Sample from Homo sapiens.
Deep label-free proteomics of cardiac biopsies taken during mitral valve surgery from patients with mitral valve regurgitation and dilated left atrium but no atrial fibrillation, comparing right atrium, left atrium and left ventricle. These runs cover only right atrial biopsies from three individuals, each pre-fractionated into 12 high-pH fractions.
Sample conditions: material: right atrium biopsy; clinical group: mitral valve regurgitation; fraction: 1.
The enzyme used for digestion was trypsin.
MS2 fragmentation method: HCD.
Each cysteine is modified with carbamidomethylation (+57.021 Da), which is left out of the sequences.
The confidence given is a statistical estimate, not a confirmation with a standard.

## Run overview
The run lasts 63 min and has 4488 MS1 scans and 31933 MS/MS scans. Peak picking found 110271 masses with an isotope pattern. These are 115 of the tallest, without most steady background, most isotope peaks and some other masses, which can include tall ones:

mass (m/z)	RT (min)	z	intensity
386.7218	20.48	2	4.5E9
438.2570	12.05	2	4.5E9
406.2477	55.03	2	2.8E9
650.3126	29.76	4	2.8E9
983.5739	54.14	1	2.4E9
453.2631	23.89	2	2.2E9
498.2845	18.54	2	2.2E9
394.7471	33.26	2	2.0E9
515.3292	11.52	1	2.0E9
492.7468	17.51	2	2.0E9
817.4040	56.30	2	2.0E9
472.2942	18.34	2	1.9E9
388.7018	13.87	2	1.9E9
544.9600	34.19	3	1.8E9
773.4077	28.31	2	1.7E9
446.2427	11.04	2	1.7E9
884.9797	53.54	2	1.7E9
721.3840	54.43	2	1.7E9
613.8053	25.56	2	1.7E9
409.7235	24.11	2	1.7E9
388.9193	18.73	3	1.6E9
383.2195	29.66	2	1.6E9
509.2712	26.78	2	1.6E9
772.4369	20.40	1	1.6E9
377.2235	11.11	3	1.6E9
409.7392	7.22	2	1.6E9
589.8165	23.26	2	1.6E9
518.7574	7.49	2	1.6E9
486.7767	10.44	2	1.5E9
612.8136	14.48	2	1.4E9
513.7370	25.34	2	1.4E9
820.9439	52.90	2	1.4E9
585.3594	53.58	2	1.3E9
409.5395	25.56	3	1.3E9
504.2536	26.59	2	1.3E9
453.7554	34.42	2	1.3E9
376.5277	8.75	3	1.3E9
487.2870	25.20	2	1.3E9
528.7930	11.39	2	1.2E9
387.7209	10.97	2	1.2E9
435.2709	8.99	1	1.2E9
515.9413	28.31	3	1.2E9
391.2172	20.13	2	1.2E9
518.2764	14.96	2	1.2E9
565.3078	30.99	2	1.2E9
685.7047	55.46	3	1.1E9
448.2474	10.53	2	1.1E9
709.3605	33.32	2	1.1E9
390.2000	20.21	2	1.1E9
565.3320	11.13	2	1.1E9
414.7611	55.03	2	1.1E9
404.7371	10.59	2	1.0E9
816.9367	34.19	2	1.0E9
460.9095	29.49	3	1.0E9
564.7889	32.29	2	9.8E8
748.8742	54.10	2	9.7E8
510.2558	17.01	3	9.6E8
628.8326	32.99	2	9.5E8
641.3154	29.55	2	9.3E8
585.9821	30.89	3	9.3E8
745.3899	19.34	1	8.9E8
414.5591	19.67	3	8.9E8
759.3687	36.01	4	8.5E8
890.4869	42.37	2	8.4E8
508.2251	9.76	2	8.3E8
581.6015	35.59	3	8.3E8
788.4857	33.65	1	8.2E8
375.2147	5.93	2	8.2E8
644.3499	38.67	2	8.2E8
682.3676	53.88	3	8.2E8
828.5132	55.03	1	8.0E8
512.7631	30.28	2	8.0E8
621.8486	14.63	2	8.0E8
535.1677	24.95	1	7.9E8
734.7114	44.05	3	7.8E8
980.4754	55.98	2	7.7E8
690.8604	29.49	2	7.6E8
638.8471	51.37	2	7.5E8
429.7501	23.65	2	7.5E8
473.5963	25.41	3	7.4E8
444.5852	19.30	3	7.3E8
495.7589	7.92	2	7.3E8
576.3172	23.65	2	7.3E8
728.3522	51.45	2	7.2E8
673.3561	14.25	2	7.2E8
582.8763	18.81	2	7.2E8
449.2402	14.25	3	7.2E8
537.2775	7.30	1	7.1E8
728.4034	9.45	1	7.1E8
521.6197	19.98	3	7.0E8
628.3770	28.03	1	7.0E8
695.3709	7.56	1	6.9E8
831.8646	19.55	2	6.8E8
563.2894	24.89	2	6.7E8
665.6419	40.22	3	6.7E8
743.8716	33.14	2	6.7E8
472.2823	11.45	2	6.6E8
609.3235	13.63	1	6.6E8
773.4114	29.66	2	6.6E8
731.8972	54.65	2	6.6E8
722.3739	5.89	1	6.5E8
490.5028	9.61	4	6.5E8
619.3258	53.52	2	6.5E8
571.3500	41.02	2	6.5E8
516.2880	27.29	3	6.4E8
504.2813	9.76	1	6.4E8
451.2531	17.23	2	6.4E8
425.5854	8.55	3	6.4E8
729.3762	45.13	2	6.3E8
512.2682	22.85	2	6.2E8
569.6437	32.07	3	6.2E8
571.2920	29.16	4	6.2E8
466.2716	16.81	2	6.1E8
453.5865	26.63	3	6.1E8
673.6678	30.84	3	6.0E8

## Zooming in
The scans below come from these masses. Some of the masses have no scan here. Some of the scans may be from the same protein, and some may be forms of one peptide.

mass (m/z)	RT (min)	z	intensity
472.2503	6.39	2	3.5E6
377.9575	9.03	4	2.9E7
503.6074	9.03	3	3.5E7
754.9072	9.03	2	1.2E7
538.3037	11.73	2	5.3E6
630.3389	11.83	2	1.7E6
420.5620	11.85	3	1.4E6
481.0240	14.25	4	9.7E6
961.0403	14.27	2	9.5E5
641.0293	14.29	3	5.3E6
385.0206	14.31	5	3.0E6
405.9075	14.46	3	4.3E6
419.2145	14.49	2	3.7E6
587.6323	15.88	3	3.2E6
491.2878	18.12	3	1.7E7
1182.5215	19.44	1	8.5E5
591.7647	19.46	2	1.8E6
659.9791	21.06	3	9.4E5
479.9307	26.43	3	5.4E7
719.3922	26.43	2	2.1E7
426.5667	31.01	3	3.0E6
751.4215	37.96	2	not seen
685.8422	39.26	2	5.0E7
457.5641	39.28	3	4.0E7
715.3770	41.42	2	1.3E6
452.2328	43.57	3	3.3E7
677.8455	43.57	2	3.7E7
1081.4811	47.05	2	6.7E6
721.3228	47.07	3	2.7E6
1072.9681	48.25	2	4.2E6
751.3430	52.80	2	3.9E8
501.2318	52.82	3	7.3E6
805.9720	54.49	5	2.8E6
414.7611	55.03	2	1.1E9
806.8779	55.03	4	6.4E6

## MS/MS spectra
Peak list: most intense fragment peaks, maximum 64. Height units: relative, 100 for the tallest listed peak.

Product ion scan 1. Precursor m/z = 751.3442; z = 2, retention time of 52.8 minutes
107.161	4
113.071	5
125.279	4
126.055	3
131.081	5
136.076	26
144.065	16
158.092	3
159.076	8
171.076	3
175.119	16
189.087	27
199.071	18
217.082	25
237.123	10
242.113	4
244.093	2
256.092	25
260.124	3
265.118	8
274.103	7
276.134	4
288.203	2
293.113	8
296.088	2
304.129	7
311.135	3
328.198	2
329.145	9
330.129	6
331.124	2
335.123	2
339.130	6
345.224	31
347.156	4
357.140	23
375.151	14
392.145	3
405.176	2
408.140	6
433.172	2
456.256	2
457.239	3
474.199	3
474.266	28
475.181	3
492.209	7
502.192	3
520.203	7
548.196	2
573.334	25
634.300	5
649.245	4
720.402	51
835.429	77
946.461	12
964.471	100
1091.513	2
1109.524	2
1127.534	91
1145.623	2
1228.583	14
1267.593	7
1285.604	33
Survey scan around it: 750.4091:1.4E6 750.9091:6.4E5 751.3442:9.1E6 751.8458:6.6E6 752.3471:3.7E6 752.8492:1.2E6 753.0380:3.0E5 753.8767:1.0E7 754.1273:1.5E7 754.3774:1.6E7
Fragment ions:
131.081: int. TG-CO
136.076: imm. Y
158.092: y1-NH3
159.076: int. TG
175.119: y1
189.087: a2
199.071: b2-H2O
217.082: b2
237.123: int. TY-CO
242.113: int. TGT-H2O
256.092: b3-H2O
260.124: int. TGT
265.118: int. TY
274.103: b3
288.203: y2
293.113: int. YE
328.198: y3-NH3
345.224: y3
347.156: a4
357.140: b4-H2O
375.151: b4
392.145: int. EDF
408.140: int. YED
456.256: y4-H2O
457.239: y4-NH3
474.266: y4
520.203: b5-H2O
573.334: y5
634.300: y11-H2O^2
649.245: b6-H2O
720.402: y6
835.429: y7
946.461: y8-H2O
964.471: y8
1109.524: y9-H2O
1127.534: y9
1228.583: y10
1267.593: y11-H2O
1285.604: y11
Peptide matches:
1. DTGTYEDFVEGLR (0.99)
From: Myosin light chain 3 (MYL3, P08590)

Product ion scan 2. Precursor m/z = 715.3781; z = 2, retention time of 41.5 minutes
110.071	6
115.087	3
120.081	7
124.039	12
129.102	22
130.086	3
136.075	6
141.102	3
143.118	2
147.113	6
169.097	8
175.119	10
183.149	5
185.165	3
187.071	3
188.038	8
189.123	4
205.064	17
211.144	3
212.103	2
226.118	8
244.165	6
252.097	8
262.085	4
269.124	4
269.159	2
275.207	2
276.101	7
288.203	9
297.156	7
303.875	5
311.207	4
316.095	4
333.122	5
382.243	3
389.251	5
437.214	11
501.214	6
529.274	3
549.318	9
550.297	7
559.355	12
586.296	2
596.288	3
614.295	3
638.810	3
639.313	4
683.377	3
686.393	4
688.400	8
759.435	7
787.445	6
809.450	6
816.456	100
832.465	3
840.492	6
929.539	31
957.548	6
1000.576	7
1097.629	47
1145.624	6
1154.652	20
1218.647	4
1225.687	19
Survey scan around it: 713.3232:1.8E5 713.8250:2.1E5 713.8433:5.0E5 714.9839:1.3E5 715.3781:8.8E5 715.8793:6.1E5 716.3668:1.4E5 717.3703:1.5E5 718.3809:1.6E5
Fragment ions:
141.102: int. PA-CO
169.097: int. PA
175.119: y1
187.071: int. EG
205.064: b2
212.103: b3-CH4SO
226.118: int. AGP
269.124: b4-CH4SO
276.101: b3
297.156: int. AGPA
333.122: b4
389.251: y3
437.214: b6-CH4SO
501.214: b6
549.318: y11^2
550.297: b7-CH4SO
559.355: y5
586.296: a7
596.288: b7-H2O
614.295: b7
683.377: parent-CH4SO^2
688.400: y6
759.435: y7
816.456: y8
929.539: y9
1000.576: y10
1097.629: y11
1154.652: y12
1225.687: y13
Peptide matches:
1. GM[+15.9949]AGPAIGAEGILTR (0.99)
From: Nebulin-related-anchoring protein (NRAP, Q86VF7)

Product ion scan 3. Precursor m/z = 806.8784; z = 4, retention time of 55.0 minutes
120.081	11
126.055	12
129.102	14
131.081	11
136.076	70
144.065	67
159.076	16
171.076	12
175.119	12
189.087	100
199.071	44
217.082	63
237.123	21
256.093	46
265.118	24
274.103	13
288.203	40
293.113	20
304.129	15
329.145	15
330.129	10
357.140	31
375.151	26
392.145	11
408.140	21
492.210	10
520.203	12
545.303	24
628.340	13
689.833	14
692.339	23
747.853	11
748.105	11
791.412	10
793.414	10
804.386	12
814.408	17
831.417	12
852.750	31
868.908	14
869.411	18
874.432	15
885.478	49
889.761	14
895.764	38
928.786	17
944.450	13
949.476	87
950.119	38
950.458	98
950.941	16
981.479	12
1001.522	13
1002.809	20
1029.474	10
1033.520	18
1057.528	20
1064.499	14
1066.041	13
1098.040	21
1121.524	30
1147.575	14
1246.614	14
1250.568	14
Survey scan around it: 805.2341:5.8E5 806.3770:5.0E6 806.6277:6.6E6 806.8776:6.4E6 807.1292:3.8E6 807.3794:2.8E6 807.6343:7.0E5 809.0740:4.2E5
Fragment ions:
120.081: imm. F
131.081: int. TG-CO
136.076: imm. Y
159.076: int. TG
175.119: y1
189.087: a2
199.071: b2-H2O
217.082: b2
237.123: int. TY-CO
256.093: b3-H2O
265.118: int. TY
274.103: b3
288.203: y2
293.113: int. YE
357.140: b4-H2O
375.151: b4
392.145: int. EDF
408.140: int. YED
520.203: b5-H2O
545.303: y5
628.340: y6-CH4SO
689.833: y13^2
692.339: y6
791.412: y7
814.408: y22^3
852.750: y23^3
885.478: y9-CH4SO
895.764: y24^3
949.476: y9
950.119: y25^3
950.458: y25^3 13C
1001.522: y19-CH4SO^2
1002.809: y27^3
1033.520: y19^2
1057.528: y11-CH4SO
1064.499: y10
1066.041: y20-CH4SO^2
1098.040: y20^2
1121.524: y11
1147.575: y21^2
1250.568: y12
Peptide matches:
1. DTGTYEDFVEGLRVFDKEGN[+0.9840]GTVM[+15.9949]GAELR at M+2 (0.90)
From: Myosin light chain 3 (MYL3, P08590)

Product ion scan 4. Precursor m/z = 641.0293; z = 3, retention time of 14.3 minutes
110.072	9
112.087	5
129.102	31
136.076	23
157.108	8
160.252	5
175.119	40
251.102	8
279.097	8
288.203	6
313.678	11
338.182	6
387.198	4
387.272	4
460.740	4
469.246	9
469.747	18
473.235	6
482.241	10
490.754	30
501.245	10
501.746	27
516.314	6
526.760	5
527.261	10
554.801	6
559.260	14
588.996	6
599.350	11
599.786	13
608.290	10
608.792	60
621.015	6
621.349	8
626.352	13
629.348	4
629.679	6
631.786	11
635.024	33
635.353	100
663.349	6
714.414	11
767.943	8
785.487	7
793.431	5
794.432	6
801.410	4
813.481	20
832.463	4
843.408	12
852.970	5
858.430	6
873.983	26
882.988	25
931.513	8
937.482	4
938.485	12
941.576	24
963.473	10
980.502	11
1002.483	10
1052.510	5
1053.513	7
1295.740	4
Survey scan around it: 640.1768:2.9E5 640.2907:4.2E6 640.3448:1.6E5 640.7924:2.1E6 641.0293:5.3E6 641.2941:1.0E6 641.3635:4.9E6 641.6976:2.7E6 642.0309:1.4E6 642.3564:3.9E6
Fragment ions:
110.072: imm. H
112.087: imm. R-NH3
157.108: y1-H2O
175.119: y1
313.678: y5^2
387.198: b3
482.241: y8-NH3^2
490.754: y8^2
554.801: y9^2
588.996: y15^3
626.352: y5
635.024: parent-H2O^3
635.353: parent-NH3^3
714.414: b6
767.943: y13^2
785.487: a7
813.481: b7
832.463: y14^2
873.983: b15^2
882.988: y15^2
941.576: b8
963.473: y8-NH3
980.502: y8
1295.740: b11
Peptide matches:
1. RTEITIVKPQESAHRR (0.99)
From: Septin-9 (SEPTIN9, Q9UHD8)

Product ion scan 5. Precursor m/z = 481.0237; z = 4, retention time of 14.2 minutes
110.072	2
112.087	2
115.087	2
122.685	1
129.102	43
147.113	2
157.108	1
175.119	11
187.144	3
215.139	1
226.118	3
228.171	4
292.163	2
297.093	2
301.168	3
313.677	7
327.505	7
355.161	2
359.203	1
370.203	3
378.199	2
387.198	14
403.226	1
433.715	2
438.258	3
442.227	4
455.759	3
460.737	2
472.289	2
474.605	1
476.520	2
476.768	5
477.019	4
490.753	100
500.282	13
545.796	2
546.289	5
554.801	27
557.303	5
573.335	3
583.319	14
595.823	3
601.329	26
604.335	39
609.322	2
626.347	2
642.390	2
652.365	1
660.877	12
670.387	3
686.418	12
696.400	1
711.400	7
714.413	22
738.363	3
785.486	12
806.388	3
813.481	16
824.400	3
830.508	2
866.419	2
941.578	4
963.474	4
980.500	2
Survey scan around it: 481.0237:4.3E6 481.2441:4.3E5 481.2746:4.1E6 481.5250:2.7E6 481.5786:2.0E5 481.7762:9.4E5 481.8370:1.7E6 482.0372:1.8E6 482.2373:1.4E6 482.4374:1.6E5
Same neutral mass as scan 4, in a different charge state and at about the same time. The peaks in common include scan 4's b7, b8, y1, y5, y5^2, y8, y8^2 and y9^2.
Fragment ions:
110.072: imm. H
112.087: imm. R-NH3
157.108: y1-H2O
175.119: y1
187.144: int. IT-CO
215.139: int. IT
226.118: int. PQ
228.171: int. VK
292.163: b5-H2O^2
301.168: b5^2
313.677: y5^2
327.505: y8^3
355.161: int. PQE
359.203: a3
370.203: y9^3
378.199: y6^2
387.198: b3
403.226: y10^3
433.715: y7-NH3^2
442.227: y7^2
472.289: a4
474.605: y12^3
476.520: parent-H2O^4
476.768: parent-NH3^4
477.019: parent-NH3^4 13C
490.753: y8^2
500.282: b4
545.796: y9-H2O^2
546.289: y9-NH3^2
554.801: y9^2
573.335: a5
583.319: b5-H2O
595.823: y10-NH3^2
601.329: b5
604.335: y10^2
609.322: y5-NH3
626.347: y5
652.365: y11-NH3^2
660.877: y11^2
686.418: a6
696.400: b6-H2O
711.400: y12^2
714.413: b6
738.363: y6-NH3
785.486: a7
813.481: b7
866.419: y7-NH3
941.578: b8
963.474: y8-NH3
980.500: y8
Peptide matches:
1. RTEITIVKPQESAHRR (0.99)
From: Septin-9 (SEPTIN9, Q9UHD8)

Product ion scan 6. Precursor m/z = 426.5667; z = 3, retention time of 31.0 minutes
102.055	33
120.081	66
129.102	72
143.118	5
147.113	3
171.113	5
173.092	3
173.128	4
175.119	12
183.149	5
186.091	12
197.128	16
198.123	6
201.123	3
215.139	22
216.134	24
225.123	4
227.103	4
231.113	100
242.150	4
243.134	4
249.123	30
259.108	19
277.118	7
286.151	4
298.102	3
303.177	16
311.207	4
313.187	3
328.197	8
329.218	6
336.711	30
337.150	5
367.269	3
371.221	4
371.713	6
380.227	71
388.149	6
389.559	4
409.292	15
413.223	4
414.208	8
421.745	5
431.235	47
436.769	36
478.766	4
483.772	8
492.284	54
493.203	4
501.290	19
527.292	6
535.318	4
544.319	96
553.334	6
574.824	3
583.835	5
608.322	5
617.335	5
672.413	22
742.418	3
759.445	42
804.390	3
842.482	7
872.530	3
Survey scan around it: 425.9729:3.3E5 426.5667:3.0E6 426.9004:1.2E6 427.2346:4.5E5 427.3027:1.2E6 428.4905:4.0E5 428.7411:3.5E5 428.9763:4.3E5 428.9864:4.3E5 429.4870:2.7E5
Fragment ions:
102.055: a1
120.081: imm. F
173.128: int. LS-CO
175.119: y1
198.123: int. SK-H2O
201.123: int. LS
215.139: int. EL-CO
216.134: int. SK
225.123: int. EL-H2O
242.150: int. LQ
243.134: int. EL
249.123: a2
259.108: b2-H2O
277.118: b2
286.151: y2-NH3
303.177: y2
311.207: int. LSK-H2O
328.197: y5-NH3^2
329.218: int. LSK
336.711: y5^2
371.221: y6-H2O^2
371.713: y6-NH3^2
380.227: y6^2
388.149: b3-H2O
413.223: y3-H2O
414.208: y3-NH3
431.235: y3
436.769: y7^2
492.284: y8-H2O^2
501.290: y8^2
527.292: y4-NH3
544.319: y4
574.824: y9^2
672.413: y5
742.418: y6-NH3
759.445: y6
872.530: y7
Peptide matches:
1. EFELSKLQQR (0.99)
From: Lon protease homolog, mitochondrial (LONP1, P36776)

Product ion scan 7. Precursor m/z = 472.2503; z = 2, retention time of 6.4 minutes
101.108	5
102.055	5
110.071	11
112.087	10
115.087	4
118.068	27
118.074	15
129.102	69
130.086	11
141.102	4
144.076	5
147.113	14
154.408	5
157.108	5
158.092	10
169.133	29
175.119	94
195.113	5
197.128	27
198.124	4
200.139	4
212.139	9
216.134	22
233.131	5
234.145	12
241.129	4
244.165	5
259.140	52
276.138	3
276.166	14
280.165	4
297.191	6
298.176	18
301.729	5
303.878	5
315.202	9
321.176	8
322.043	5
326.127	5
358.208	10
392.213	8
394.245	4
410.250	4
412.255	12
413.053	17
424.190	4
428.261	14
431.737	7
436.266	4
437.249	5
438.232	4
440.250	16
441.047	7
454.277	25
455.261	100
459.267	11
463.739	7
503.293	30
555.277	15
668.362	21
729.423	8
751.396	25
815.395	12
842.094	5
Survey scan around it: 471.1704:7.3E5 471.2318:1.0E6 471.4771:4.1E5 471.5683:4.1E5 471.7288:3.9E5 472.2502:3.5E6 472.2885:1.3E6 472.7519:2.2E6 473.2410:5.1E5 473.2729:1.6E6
Fragment ions:
101.108: a1
129.102: y1-H2O
130.086: y1-NH3
147.113: y1
212.139: b2-CH4SO
216.134: y2-H2O
234.145: y2
276.138: b2
321.176: y3
392.213: y4
440.250: parent-CH4SO^2
463.739: parent-NH3^2
555.277: y5
668.362: y6
751.396: y7-CH4SO
815.395: y7
Peptide matches:
1. KM[+15.9949]IYASSK (0.90)
From: Cofilin-1 (CFL1, P23528) (or a close relative)

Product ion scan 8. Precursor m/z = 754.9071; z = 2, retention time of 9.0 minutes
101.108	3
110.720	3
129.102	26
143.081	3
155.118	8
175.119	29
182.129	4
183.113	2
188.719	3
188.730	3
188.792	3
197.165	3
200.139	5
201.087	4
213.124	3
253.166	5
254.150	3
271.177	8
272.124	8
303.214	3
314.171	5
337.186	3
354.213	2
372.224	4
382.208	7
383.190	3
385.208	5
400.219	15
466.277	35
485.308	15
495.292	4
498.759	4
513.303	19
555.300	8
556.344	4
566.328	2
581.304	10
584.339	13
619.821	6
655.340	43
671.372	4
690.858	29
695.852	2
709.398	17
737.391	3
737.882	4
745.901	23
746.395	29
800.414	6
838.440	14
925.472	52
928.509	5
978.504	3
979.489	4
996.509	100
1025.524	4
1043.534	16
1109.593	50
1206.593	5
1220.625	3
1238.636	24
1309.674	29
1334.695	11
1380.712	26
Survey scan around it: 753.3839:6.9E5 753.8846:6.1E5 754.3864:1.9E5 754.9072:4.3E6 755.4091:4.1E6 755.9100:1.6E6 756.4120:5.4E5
Fragment ions:
101.108: a1
129.102: y1-H2O
182.129: b2-H2O
183.113: b2-NH3
200.139: b2
303.214: y2
466.277: y3
581.304: y4
655.340: y11^2
690.858: y12^2
745.901: parent-H2O^2
746.395: parent-NH3^2
928.509: b9
1025.524: b10-H2O
1043.534: b10
1206.593: b11
1309.674: y11
1380.712: y12
Peptide matches:
1. KAQTLASDLDYRK (0.90)
From: Nebulin-related-anchoring protein (NRAP, Q86VF7)

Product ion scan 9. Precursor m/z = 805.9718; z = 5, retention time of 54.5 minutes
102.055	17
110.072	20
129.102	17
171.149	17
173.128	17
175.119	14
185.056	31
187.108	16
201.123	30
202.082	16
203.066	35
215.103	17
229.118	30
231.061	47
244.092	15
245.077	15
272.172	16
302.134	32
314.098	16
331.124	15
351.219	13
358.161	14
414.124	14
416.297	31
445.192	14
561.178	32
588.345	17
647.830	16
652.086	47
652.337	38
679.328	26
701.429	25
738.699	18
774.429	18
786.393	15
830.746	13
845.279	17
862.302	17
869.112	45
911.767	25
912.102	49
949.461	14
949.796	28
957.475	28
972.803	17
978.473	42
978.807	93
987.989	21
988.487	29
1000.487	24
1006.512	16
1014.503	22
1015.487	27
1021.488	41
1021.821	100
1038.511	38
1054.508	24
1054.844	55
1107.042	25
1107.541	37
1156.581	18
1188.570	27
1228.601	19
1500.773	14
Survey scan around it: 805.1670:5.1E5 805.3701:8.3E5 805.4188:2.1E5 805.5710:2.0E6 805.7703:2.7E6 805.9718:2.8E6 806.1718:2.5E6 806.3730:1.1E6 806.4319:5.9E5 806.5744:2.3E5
Fragment ions:
102.055: imm. E
110.072: imm. H
175.119: y1
203.066: a2
231.061: b2
302.134: int. SDV
331.124: int. SNE
351.219: y6^2
358.161: int. LDE
414.124: b4-H2O
416.297: y3
445.192: int. ESLD
561.178: b5
588.345: y5
679.328: y11^2
701.429: y6
845.279: b8-NH3
862.302: b8
911.767: y23^3
912.102: y23^3 13C
949.461: y24^3
949.796: y24^3 13C
978.473: y25^3
978.807: y25^3 13C
987.989: y17^2
988.487: y17^2 13C
1006.512: y18-CH4SO^2
1021.488: y26^3
1021.821: y26^3 13C
1038.511: y18^2
1054.508: y27^3
1054.844: y27^3 13C
1107.042: y19^2
1107.541: y19^2 13C
1188.570: y20^2
Peptide matches:
1. DDSNESDVVESLDEIYHTGTFAQIHEM[+15.9949]QDLGDKLR at M+3 (0.90)
From: Lon protease homolog, mitochondrial (LONP1, P36776)

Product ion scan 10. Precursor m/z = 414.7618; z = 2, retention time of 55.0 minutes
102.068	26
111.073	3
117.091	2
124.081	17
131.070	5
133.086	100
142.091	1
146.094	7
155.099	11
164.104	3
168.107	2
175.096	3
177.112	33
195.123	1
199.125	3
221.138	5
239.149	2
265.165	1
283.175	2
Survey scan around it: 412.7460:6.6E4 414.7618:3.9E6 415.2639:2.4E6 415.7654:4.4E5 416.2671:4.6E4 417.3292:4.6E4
Fragment ions: nothing assigned
Peptide matches: no peptide assigned

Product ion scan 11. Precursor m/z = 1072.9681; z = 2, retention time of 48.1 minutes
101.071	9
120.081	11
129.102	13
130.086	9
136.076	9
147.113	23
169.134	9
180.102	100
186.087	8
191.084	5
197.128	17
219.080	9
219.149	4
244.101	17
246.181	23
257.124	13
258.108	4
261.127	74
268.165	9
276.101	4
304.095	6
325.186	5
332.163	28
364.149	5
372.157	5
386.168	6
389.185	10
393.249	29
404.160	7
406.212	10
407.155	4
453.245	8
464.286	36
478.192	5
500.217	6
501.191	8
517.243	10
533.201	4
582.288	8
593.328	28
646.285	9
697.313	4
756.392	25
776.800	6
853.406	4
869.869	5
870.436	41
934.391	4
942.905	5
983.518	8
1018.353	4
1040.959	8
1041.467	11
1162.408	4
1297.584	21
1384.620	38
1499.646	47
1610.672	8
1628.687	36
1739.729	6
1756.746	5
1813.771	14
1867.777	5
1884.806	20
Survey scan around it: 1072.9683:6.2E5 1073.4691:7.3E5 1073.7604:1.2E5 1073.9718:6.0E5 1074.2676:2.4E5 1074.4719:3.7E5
Fragment ions:
101.071: imm. Q
120.081: imm. F
129.102: y1-H2O
130.086: y1-NH3
136.076: imm. Y
147.113: y1
186.087: int. GQ
191.084: int. M[+15.9949]A-CO
197.128: b2-CH4SO
219.080: int. M[+15.9949]A
246.181: y2
257.124: int. AGQ
258.108: int. QE
261.127: b2
268.165: b3-CH4SO
276.101: int. M[+15.9949]AG
325.186: b4-CH4SO
332.163: b3
364.149: int. YEA
386.168: int. AGQE
389.185: b4
393.249: y3
404.160: int. M[+15.9949]AGQ
407.155: int. NYE
453.245: b5-CH4SO
464.286: y4
478.192: int. NYEA
500.217: b5-NH3
517.243: b5
582.288: b6-CH4SO
593.328: y5
646.285: b6
697.313: b7-CH4SO
756.392: y6
853.406: y7-NH3
869.869: y15-H2O^2
870.436: y7
934.391: y17-NH3^2
942.905: y17^2
983.518: y8
1040.959: parent-CH4SO^2
1041.467: parent-CH4SO^2 13C
1162.408: b11
1297.584: y11
1384.620: y12
1499.646: y13
1610.672: y14-H2O
1628.687: y14
1739.729: y15-NH3
1756.746: y15
1813.771: y16
1867.777: y17-NH3
1884.806: y17
Peptide matches:
1. LM[+15.9949]AGQEDSN[-17.0265]GCINYEAFVK (0.75)
From: Myosin light chain 3 (MYL3, P08590) (or a close relative), if the peptide is right

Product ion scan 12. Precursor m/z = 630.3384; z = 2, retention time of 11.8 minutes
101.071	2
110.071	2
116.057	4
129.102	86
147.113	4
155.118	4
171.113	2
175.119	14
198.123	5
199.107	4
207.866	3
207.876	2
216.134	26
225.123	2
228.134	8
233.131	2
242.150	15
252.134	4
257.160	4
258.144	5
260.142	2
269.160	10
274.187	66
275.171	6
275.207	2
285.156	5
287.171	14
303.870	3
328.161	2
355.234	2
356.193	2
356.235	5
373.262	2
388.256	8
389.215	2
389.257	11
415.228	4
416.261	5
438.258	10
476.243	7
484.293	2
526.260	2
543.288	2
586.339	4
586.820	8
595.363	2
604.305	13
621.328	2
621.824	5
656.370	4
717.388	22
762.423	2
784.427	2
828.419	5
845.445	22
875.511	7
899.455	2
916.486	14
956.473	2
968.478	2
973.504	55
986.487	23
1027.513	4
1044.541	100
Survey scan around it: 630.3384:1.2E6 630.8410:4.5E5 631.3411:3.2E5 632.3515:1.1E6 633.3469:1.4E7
Fragment ions:
101.071: imm. Q
175.119: y1
198.123: b2-H2O
199.107: b2-NH3
216.134: b2
242.150: int. QL
257.160: y2-NH3
269.160: b3-H2O
274.187: y2
287.171: b3
328.161: int. AGAQ
389.215: y3
415.228: b5
476.243: y4
526.260: b6-NH3
543.288: b6
586.820: y11^2
604.305: y5
621.328: parent-H2O^2
621.824: parent-NH3^2
656.370: b7
717.388: y6
784.427: b8
828.419: y7-NH3
845.445: y7
899.455: y8-NH3
916.486: y8
956.473: y9-NH3
968.478: b10-H2O
973.504: y9
986.487: b10
1027.513: y10-NH3
1044.541: y10
Peptide matches:
1. SKAGAQLQSDVR (0.99)
From: Nebulin-related-anchoring protein (NRAP, Q86VF7)

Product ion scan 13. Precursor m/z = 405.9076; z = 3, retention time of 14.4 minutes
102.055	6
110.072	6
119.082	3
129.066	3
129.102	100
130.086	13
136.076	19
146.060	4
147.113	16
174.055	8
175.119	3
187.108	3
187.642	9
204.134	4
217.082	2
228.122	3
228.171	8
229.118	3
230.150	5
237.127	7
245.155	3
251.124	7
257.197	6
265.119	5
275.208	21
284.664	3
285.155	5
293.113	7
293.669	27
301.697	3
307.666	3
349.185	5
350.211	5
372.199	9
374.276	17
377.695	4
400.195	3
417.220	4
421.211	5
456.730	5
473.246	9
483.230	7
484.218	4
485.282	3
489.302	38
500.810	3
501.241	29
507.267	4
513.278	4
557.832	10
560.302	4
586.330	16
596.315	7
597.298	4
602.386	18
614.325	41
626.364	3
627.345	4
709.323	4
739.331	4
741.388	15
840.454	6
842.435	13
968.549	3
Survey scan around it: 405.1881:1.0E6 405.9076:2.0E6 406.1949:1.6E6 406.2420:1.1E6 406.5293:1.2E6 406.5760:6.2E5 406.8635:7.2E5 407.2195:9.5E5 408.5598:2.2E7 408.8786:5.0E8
Fragment ions:
102.055: imm. E
129.102: y1-H2O
130.086: y1-NH3
147.113: y1
187.642: y3^2
228.171: int. VK
229.118: int. LD
245.155: y4^2
251.124: b4^2
257.197: y2-H2O
275.208: y2
301.697: y5^2
307.666: b5^2
372.199: b3
374.276: y3
400.195: int. NRE
473.246: a4
483.230: b4-H2O
484.218: b4-NH3
489.302: y4
500.810: y8^2
501.241: b4
513.278: int. NREL
557.832: y9^2
586.330: a5
596.315: b5-H2O
597.298: b5-NH3
602.386: y5
614.325: b5
842.435: b7
Peptide matches:
1. TNRELLDVKK (0.99)
From: Uveal autoantigen with coiled-coil domains and ankyrin repeats (UACA, Q9BZF9)

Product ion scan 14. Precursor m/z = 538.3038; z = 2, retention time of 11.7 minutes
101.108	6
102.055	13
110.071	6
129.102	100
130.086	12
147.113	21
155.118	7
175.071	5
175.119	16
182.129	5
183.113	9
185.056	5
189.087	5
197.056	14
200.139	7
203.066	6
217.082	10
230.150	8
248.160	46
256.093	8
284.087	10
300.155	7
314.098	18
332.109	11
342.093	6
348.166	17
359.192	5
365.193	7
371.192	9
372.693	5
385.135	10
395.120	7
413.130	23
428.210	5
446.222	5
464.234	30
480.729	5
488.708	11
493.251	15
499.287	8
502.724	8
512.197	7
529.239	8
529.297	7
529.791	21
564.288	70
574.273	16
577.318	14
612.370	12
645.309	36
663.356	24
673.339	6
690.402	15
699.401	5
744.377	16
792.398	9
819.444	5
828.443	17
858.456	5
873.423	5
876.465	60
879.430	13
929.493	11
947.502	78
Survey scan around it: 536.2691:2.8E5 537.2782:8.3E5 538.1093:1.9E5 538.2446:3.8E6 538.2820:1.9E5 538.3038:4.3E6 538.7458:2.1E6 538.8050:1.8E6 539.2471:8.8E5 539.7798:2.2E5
Fragment ions:
101.108: a1
102.055: imm. E
129.102: y1-H2O
130.086: y1-NH3
147.113: y1
182.129: b2-H2O
183.113: b2-NH3
189.087: int. SE-CO
200.139: b2
217.082: int. SE
230.150: y2-H2O
248.160: y2
300.155: int. GEL
359.192: y3-H2O
371.192: int. AGEL
446.222: y4-H2O
464.234: y4
499.287: b5
529.297: parent-H2O^2
529.791: parent-NH3^2
577.318: y5
612.370: b6
690.402: y6
699.401: b7
819.444: y7
828.443: b8
858.456: y8-H2O
876.465: y8
929.493: b9
947.502: y9
Peptide matches:
1. KAGELISETK (0.99)
From: Nebulin-related-anchoring protein (NRAP, Q86VF7)

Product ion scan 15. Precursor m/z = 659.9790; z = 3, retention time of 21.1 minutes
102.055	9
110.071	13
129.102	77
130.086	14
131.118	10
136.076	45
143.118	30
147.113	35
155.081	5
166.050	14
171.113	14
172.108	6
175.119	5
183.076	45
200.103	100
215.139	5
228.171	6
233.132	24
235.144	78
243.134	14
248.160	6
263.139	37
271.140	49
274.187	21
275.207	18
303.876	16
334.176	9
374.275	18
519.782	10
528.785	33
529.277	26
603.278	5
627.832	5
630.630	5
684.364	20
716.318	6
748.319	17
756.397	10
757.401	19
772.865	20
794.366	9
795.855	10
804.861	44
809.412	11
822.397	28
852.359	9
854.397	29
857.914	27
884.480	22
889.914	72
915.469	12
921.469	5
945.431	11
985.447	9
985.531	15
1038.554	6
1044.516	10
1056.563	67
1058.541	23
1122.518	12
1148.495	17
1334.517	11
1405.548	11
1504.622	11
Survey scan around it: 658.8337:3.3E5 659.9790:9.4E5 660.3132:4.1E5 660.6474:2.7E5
Fragment ions:
102.055: imm. E
110.071: imm. H
129.102: y1-H2O
130.086: y1-NH3
136.076: imm. Y
143.118: int. AV-CO
147.113: y1
171.113: int. AV
172.108: a2
183.076: b2-NH3
200.103: b2
215.139: int. LE-CO
228.171: int. VK
243.134: int. LE
271.140: b3
275.207: y2
374.275: y3
716.318: y12-CH4SO^2
748.319: y12^2
772.865: y13-CH4SO^2
795.855: y13-H2O^2
804.861: y13^2
822.397: y7
852.359: b15^2
854.397: y14^2
857.914: y15-CH4SO^2
889.914: y15^2
921.469: y8-CH4SO
945.431: y16-NH3^2
1122.518: y9
Peptide matches:
1. AQAVLEEDHYGM[+15.9949]EDVKK (0.99)
From: Lon protease homolog, mitochondrial (LONP1, P36776)

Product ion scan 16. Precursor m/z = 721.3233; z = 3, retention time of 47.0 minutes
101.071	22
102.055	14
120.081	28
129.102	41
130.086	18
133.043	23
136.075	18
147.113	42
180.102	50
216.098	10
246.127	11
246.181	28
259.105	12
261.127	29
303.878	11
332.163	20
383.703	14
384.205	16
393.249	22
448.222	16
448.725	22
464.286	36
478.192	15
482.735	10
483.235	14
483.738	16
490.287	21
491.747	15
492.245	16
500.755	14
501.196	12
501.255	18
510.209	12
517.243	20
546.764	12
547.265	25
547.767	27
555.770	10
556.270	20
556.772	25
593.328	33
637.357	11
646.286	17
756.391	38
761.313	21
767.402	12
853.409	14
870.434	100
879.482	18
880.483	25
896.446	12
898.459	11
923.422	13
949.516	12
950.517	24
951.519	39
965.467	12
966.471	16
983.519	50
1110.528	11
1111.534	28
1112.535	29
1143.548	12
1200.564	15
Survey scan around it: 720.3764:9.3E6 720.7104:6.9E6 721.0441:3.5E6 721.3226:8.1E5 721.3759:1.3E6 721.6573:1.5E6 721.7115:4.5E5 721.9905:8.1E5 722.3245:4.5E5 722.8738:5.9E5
Fragment ions:
101.071: imm. Q
102.055: imm. E
120.081: imm. F
129.102: y1-H2O
130.086: y1-NH3
133.043: imm. C(cam)
136.075: imm. Y
147.113: y1
246.181: y2
259.105: int. SNG
261.127: b2
332.163: b3
393.249: y3
464.286: y4
478.192: int. NYEA
517.243: b5
593.328: y5
646.286: b6
756.391: y6
761.313: b7
853.409: y7-NH3
870.434: y7
983.519: y8
1143.548: y9
1200.564: y10
Peptide matches:
1. LM[+15.9949]AGQEDSNGCINYEAFVK (0.99)
From: Myosin light chain 3 (MYL3, P08590) (or a close relative)

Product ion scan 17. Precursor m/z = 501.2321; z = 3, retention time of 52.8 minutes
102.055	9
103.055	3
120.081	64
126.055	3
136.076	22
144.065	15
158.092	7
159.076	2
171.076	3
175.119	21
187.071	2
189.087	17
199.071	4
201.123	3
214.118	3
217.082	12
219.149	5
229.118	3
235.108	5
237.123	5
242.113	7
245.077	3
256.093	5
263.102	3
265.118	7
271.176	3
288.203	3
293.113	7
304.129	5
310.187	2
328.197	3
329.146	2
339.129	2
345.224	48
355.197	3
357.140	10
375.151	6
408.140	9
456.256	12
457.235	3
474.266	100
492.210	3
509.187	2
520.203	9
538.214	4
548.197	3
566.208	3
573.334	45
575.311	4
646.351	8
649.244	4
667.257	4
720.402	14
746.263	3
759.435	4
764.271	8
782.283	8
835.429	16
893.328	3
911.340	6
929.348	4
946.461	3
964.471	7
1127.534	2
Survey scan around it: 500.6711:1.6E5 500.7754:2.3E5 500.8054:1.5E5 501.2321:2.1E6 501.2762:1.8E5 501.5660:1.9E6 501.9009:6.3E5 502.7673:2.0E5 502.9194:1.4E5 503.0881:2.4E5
Same neutral mass as scan 1, in a different charge state and at about the same time. Recurring here: scan 1's y2, y3, y4, y5, y6, y7, y8 and y9.
Fragment ions:
102.055: imm. E
120.081: imm. F
136.076: imm. Y
158.092: y1-NH3
159.076: int. TG
175.119: y1
187.071: int. EG
189.087: a2
199.071: b2-H2O
201.123: int. VE-CO
217.082: b2
229.118: int. VE
235.108: int. DF-CO
237.123: int. TY-CO
245.077: int. ED
256.093: b3-H2O
263.102: int. DF
265.118: int. TY
271.176: y2-NH3
288.203: y2
293.113: int. YE
328.197: y3-NH3
345.224: y3
357.140: b4-H2O
375.151: b4
408.140: int. YED
456.256: y4-H2O
457.235: y4-NH3
474.266: y4
509.187: int. TYED
520.203: b5-H2O
538.214: b5
573.334: y5
649.244: b6-H2O
667.257: b6
720.402: y6
764.271: b7-H2O
782.283: b7
835.429: y7
911.340: b8-H2O
929.348: b8
946.461: y8-H2O
964.471: y8
1127.534: y9
Peptide matches:
1. DTGTYEDFVEGLR (0.99)
From: Myosin light chain 3 (MYL3, P08590)

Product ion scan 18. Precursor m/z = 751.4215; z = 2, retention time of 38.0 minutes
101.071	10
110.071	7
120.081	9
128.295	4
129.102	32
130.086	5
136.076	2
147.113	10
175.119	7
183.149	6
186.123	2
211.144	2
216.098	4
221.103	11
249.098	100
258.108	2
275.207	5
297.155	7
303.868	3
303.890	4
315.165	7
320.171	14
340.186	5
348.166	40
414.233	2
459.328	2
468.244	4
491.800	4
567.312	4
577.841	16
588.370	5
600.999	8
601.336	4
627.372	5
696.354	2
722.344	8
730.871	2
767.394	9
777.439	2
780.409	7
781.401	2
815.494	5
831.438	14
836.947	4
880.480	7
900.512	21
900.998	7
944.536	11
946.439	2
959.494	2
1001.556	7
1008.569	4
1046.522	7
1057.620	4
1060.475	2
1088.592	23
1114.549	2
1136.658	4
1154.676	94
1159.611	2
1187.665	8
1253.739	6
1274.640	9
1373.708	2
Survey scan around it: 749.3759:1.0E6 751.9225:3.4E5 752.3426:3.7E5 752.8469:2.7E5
Fragment ions:
101.071: imm. Q
110.071: imm. H
129.102: y1-H2O
130.086: y1-NH3
147.113: y1
183.149: int. PL-CO
211.144: int. PL
221.103: a2
249.098: b2
258.108: int. EQ
275.207: y2
320.171: a3
340.186: int. PLE
348.166: b3
459.328: y4
468.244: int. PLEQ
567.312: int. PLEQV
577.841: y10^2
588.370: y5
627.372: y11^2
696.354: int. PLEQVE
815.494: y7
944.536: y8
1057.620: y9
1114.549: b10
1136.658: y10-H2O
1154.676: y10
1253.739: y11
Peptide matches:
1. [-17.0265]-QHVPLEQVEALKK (0.99)
From: Uveal autoantigen with coiled-coil domains and ankyrin repeats (UACA, Q9BZF9)

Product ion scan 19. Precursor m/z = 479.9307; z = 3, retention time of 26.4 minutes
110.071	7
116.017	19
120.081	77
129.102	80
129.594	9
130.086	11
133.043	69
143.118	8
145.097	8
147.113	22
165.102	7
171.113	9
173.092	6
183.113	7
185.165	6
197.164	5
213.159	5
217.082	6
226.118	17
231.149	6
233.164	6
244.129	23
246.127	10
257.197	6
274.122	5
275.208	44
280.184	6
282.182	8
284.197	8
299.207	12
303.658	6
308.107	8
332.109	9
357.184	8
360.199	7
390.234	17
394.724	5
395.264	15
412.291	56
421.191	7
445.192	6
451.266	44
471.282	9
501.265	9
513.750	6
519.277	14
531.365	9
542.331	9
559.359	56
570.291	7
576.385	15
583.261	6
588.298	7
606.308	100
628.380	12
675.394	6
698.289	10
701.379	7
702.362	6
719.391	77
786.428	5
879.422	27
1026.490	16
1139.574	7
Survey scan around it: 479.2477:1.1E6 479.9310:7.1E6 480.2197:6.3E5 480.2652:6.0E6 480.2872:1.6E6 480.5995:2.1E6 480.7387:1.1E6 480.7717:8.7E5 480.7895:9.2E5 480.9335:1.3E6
Fragment ions:
120.081: imm. F
129.102: y1-H2O
129.594: y2-NH3^2
130.086: y1-NH3
133.043: imm. C(cam)
143.118: int. AV-CO
147.113: y1
171.113: int. AV
183.113: b2-NH3
185.165: int. VL-CO
213.159: int. VL
217.082: int. SE
244.129: int. DK
246.127: int. CL-CO
257.197: y2-H2O
274.122: int. CL
275.208: y2
280.184: b5^2
282.182: b3-NH3
284.197: int. AVL
299.207: b3
303.658: y5^2
308.107: int. FC
332.109: int. SED
360.199: b6^2
390.234: y3
395.264: b4-NH3
412.291: b4
421.191: int. LFC
445.192: int. LSED
501.265: y4-H2O
513.750: y8^2
519.277: y4
531.365: a5
542.331: b5-NH3
559.359: b5
570.291: y9^2
588.298: y5-H2O
606.308: y5
701.379: b6-H2O
702.362: b6-NH3
719.391: b6
879.422: y7
1026.490: y8
1139.574: y9
Peptide matches:
1. KAVLFCLSEDKK (0.99)
From: Cofilin-1 (CFL1, P23528)

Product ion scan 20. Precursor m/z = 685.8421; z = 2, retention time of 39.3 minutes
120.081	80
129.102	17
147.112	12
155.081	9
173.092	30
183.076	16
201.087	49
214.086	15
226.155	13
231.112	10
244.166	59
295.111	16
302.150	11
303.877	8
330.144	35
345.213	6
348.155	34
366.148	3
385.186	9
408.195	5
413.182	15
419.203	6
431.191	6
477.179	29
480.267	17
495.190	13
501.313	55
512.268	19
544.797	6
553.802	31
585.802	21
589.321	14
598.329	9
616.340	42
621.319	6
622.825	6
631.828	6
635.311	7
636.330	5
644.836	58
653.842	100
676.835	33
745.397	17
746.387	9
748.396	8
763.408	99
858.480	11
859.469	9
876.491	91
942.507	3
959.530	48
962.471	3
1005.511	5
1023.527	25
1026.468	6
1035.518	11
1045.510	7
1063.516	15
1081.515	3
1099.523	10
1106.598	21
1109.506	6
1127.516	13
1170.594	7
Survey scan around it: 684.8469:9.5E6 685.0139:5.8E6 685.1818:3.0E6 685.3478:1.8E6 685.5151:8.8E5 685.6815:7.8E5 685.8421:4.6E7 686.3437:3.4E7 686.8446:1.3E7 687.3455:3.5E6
Fragment ions:
120.081: imm. F
129.102: y1-H2O
147.112: y1
173.092: a2
183.076: b2-H2O
201.087: b2
226.155: y2-H2O
244.166: y2
295.111: int. FM[+15.9949]
330.144: b3-H2O
345.213: y3
348.155: b3
366.148: int. AFM[+15.9949]
408.195: int. FM[+15.9949]L
419.203: int. FDR
431.191: b4-CH4SO
477.179: b4-H2O
480.267: y8-CH4SO^2
495.190: b4
501.313: y4
512.268: y8^2
553.802: y9-CH4SO^2
585.802: y9^2
589.321: y10-CH4SO^2
598.329: y5-H2O
616.340: y5
621.319: y10^2
653.842: parent-CH4SO^2
676.835: parent-H2O^2
745.397: y6-H2O
746.387: y6-NH3
763.408: y6
858.480: y7-H2O
859.469: y7-NH3
876.491: y7
959.530: y8-CH4SO
962.471: b8-CH4SO
1005.511: y8-H2O
1023.527: y8
1026.468: b8
1063.516: b9-CH4SO
1099.523: a9
1106.598: y9-CH4SO
1109.506: b9-H2O
1127.516: b9
1170.594: y9
Peptide matches:
1. EAFM[+15.9949]LFDRTPK (0.99)
From: Myosin light chain 3 (MYL3, P08590)

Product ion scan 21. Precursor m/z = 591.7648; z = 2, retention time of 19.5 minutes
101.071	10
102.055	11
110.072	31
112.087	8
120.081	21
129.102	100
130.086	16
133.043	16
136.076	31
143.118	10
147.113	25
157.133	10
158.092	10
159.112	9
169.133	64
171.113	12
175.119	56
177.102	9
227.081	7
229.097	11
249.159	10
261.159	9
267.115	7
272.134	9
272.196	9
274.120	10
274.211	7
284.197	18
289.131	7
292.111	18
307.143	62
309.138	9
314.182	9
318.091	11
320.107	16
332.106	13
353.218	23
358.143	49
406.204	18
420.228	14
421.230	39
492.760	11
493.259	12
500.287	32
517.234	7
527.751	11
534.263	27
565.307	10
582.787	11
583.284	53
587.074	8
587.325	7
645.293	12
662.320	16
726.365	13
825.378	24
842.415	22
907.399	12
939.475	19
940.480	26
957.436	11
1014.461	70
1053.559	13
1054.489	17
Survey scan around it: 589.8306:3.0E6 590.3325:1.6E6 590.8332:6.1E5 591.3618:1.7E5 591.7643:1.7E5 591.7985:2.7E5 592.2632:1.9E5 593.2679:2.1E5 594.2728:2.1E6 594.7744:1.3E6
Fragment ions:
101.071: imm. Q
112.087: imm. R-NH3
136.076: imm. Y
158.092: y1-NH3
175.119: y1
358.143: b3
406.204: y4
517.234: y5-NH3
534.263: y5
645.293: y6-NH3
662.320: y6
825.378: y7
Peptide matches:
1. [-17.0265]-QVM[+15.9949]YQQSSGR (0.99)
From: Mammalian ependymin-related protein 1 (EPDR1, Q9UM22)

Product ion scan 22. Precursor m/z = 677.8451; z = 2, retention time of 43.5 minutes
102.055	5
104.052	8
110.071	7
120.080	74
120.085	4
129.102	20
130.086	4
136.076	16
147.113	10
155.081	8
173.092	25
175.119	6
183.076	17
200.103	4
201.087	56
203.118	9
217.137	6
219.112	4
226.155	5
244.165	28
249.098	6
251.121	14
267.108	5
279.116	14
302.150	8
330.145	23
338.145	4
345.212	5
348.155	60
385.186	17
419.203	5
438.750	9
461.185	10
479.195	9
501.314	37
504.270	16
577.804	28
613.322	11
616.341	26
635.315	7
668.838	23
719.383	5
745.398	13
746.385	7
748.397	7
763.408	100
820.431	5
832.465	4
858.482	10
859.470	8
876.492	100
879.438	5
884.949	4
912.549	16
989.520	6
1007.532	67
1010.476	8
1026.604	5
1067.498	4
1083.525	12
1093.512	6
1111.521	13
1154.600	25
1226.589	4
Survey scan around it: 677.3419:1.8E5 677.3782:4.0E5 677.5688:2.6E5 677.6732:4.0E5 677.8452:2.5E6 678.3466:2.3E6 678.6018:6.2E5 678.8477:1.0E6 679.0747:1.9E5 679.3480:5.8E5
Compared with scan 20, this peptide measures about 15.99 Da lighter. The peaks in common include scan 20's b3, y1, y2, y3, y4, y5, y6 and y7. Shifted by that mass, divided by the ion's charge: scan 20's b4 to 479.195, b8 to 1010.476, b9 to 1111.521, y8 to 1007.532, y8^2 to 504.270.
Fragment ions:
102.055: a1
104.052: imm. M
120.080: imm. F
129.102: y1-H2O
130.086: y1-NH3
147.113: y1
173.092: a2
183.076: b2-H2O
201.087: b2
219.112: int. AF
226.155: y2-H2O
244.165: y2
251.121: int. FM-CO
279.116: int. FM
330.145: b3-H2O
345.212: y3
348.155: b3
419.203: int. FDR
438.750: y7^2
461.185: b4-H2O
479.195: b4
501.314: y4
504.270: y8^2
577.804: y9^2
613.322: y10^2
616.341: y5
668.838: parent-H2O^2
745.398: y6-H2O
746.385: y6-NH3
763.408: y6
858.482: y7-H2O
859.470: y7-NH3
876.492: y7
989.520: y8-H2O
1007.532: y8
1010.476: b8
1083.525: a9
1093.512: b9-H2O
1111.521: b9
1154.600: y9
Peptide matches:
1. EAFMLFDRTPK (0.99)
From: Myosin light chain 3 (MYL3, P08590)

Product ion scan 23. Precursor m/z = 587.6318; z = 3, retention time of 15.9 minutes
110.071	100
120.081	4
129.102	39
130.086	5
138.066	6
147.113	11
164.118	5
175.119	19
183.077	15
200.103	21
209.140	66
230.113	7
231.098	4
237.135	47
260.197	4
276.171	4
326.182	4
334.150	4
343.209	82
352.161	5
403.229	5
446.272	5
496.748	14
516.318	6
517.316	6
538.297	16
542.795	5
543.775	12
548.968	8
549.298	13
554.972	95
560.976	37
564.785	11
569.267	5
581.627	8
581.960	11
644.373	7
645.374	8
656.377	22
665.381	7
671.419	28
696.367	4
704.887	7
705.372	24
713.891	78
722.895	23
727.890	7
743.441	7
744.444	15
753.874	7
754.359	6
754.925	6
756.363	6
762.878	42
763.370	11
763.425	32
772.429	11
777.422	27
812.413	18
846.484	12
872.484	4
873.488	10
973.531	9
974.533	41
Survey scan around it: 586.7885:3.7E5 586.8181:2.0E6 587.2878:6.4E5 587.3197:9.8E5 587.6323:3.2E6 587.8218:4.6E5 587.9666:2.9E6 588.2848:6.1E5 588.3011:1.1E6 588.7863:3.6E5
Fragment ions:
110.071: imm. H
175.119: y1
209.140: a2
237.135: b2
334.150: b3-H2O
352.161: b3
446.272: y4
496.748: b9-H3PO4^2
554.972: parent-H3PO4^3
581.627: parent-H2O^3
581.960: parent-NH3^3
656.377: y12-H3PO4^2
671.419: y6
696.367: y12-H2O^2
705.372: y12^2
713.891: y13-H3PO4^2
753.874: y13-H2O^2
762.878: y13^2
763.425: y14-H3PO4^2
812.413: y14^2
Peptide matches:
1. HVDSLSQRS[+79.9663]PKASLR (0.60)
2. HVDS[+79.9663]LSQRSPKASLR (0.20)
3. HVDSLS[+79.9663]QRSPKASLR (0.05)
From: Septin-9 (SEPTIN9, Q9UHD8)

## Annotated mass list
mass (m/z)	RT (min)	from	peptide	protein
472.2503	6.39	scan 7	KM[+15.9949]IYASSK	CFL1 (or a close relative)
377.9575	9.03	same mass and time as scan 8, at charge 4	KAQTLASDLDYRK	NRAP
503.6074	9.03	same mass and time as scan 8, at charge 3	KAQTLASDLDYRK	NRAP
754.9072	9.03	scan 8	KAQTLASDLDYRK	NRAP
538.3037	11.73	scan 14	KAGELISETK	NRAP
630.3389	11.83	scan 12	SKAGAQLQSDVR	NRAP
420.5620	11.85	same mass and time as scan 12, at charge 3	SKAGAQLQSDVR	NRAP
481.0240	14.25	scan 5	RTEITIVKPQESAHRR	SEPTIN9
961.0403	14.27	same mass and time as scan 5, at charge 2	RTEITIVKPQESAHRR	SEPTIN9
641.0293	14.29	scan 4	RTEITIVKPQESAHRR	SEPTIN9
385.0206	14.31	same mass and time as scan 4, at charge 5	RTEITIVKPQESAHRR	SEPTIN9
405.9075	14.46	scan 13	TNRELLDVKK	UACA
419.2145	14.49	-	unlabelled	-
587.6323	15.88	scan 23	HVDSLSQRS[+79.9663]PKASLR (site uncertain)	SEPTIN9
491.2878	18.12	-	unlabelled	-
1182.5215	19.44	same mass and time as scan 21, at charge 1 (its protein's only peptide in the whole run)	[-17.0265]-QVM[+15.9949]YQQSSGR	EPDR1 (rests on one peptide)
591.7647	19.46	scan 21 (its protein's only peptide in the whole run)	[-17.0265]-QVM[+15.9949]YQQSSGR	EPDR1 (rests on one peptide)
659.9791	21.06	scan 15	AQAVLEEDHYGM[+15.9949]EDVKK	LONP1
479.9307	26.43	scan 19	KAVLFCLSEDKK	CFL1
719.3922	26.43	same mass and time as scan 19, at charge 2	KAVLFCLSEDKK	CFL1
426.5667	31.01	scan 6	EFELSKLQQR	LONP1
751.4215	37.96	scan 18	[-17.0265]-QHVPLEQVEALKK	UACA
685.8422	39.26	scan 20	EAFM[+15.9949]LFDRTPK	MYL3
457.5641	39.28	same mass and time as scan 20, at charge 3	EAFM[+15.9949]LFDRTPK	MYL3
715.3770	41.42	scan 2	GM[+15.9949]AGPAIGAEGILTR	NRAP
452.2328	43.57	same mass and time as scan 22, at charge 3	EAFMLFDRTPK	MYL3
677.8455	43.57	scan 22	EAFMLFDRTPK	MYL3
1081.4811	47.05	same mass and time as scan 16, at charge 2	LM[+15.9949]AGQEDSNGCINYEAFVK	MYL3 (or a close relative)
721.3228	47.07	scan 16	LM[+15.9949]AGQEDSNGCINYEAFVK	MYL3 (or a close relative)
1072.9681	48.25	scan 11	LM[+15.9949]AGQEDSN[-17.0265]GCINYEAFVK (uncertain)	MYL3 (or a close relative), if the peptide is right
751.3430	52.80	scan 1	DTGTYEDFVEGLR	MYL3
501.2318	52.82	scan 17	DTGTYEDFVEGLR	MYL3
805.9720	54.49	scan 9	DDSNESDVVESLDEIYHTGTFAQIHEM[+15.9949]QDLGDKLR at M+3	LONP1
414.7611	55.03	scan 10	unlabelled	-
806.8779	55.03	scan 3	DTGTYEDFVEGLRVFDKEGN[+0.9840]GTVM[+15.9949]GAELR at M+2	MYL3

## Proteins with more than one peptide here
- Scans 1, 3, 16, 17, 20 and 22: 4 peptides of Myosin light chain 3 (MYL3, P08590). These scans cover residues 56-66, 126-154 and 172-190 of its 195 residues. 1 of the peptides could also come from a close relative. Scan 11 may belong here too.
- Scans 2, 8, 12 and 14: 4 peptides of Nebulin-related-anchoring protein (NRAP, Q86VF7). These scans cover residues 216-227, 274-288, 642-654 and 1437-1446 of its 1730 residues.
- Scans 4, 5 and 23: 2 peptides of Septin-9 (SEPTIN9, Q9UHD8). These scans cover residues 77-91 and 149-164 of its 586 residues.
- Scans 6, 9 and 15: 3 peptides of Lon protease homolog, mitochondrial (LONP1, P36776). These scans cover residues 171-205, 369-378 and 483-499 of its 959 residues.
- Scans 7 and 19: 2 peptides of Cofilin-1 (CFL1, P23528). These scans cover residues 34-45 and 114-121 of its 166 residues. 1 of the peptides could also come from a close relative.
- Scans 13 and 18: 2 peptides of Uveal autoantigen with coiled-coil domains and ankyrin repeats (UACA, Q9BZF9). These scans cover residues 879-888 and 1110-1122 of its 1416 residues.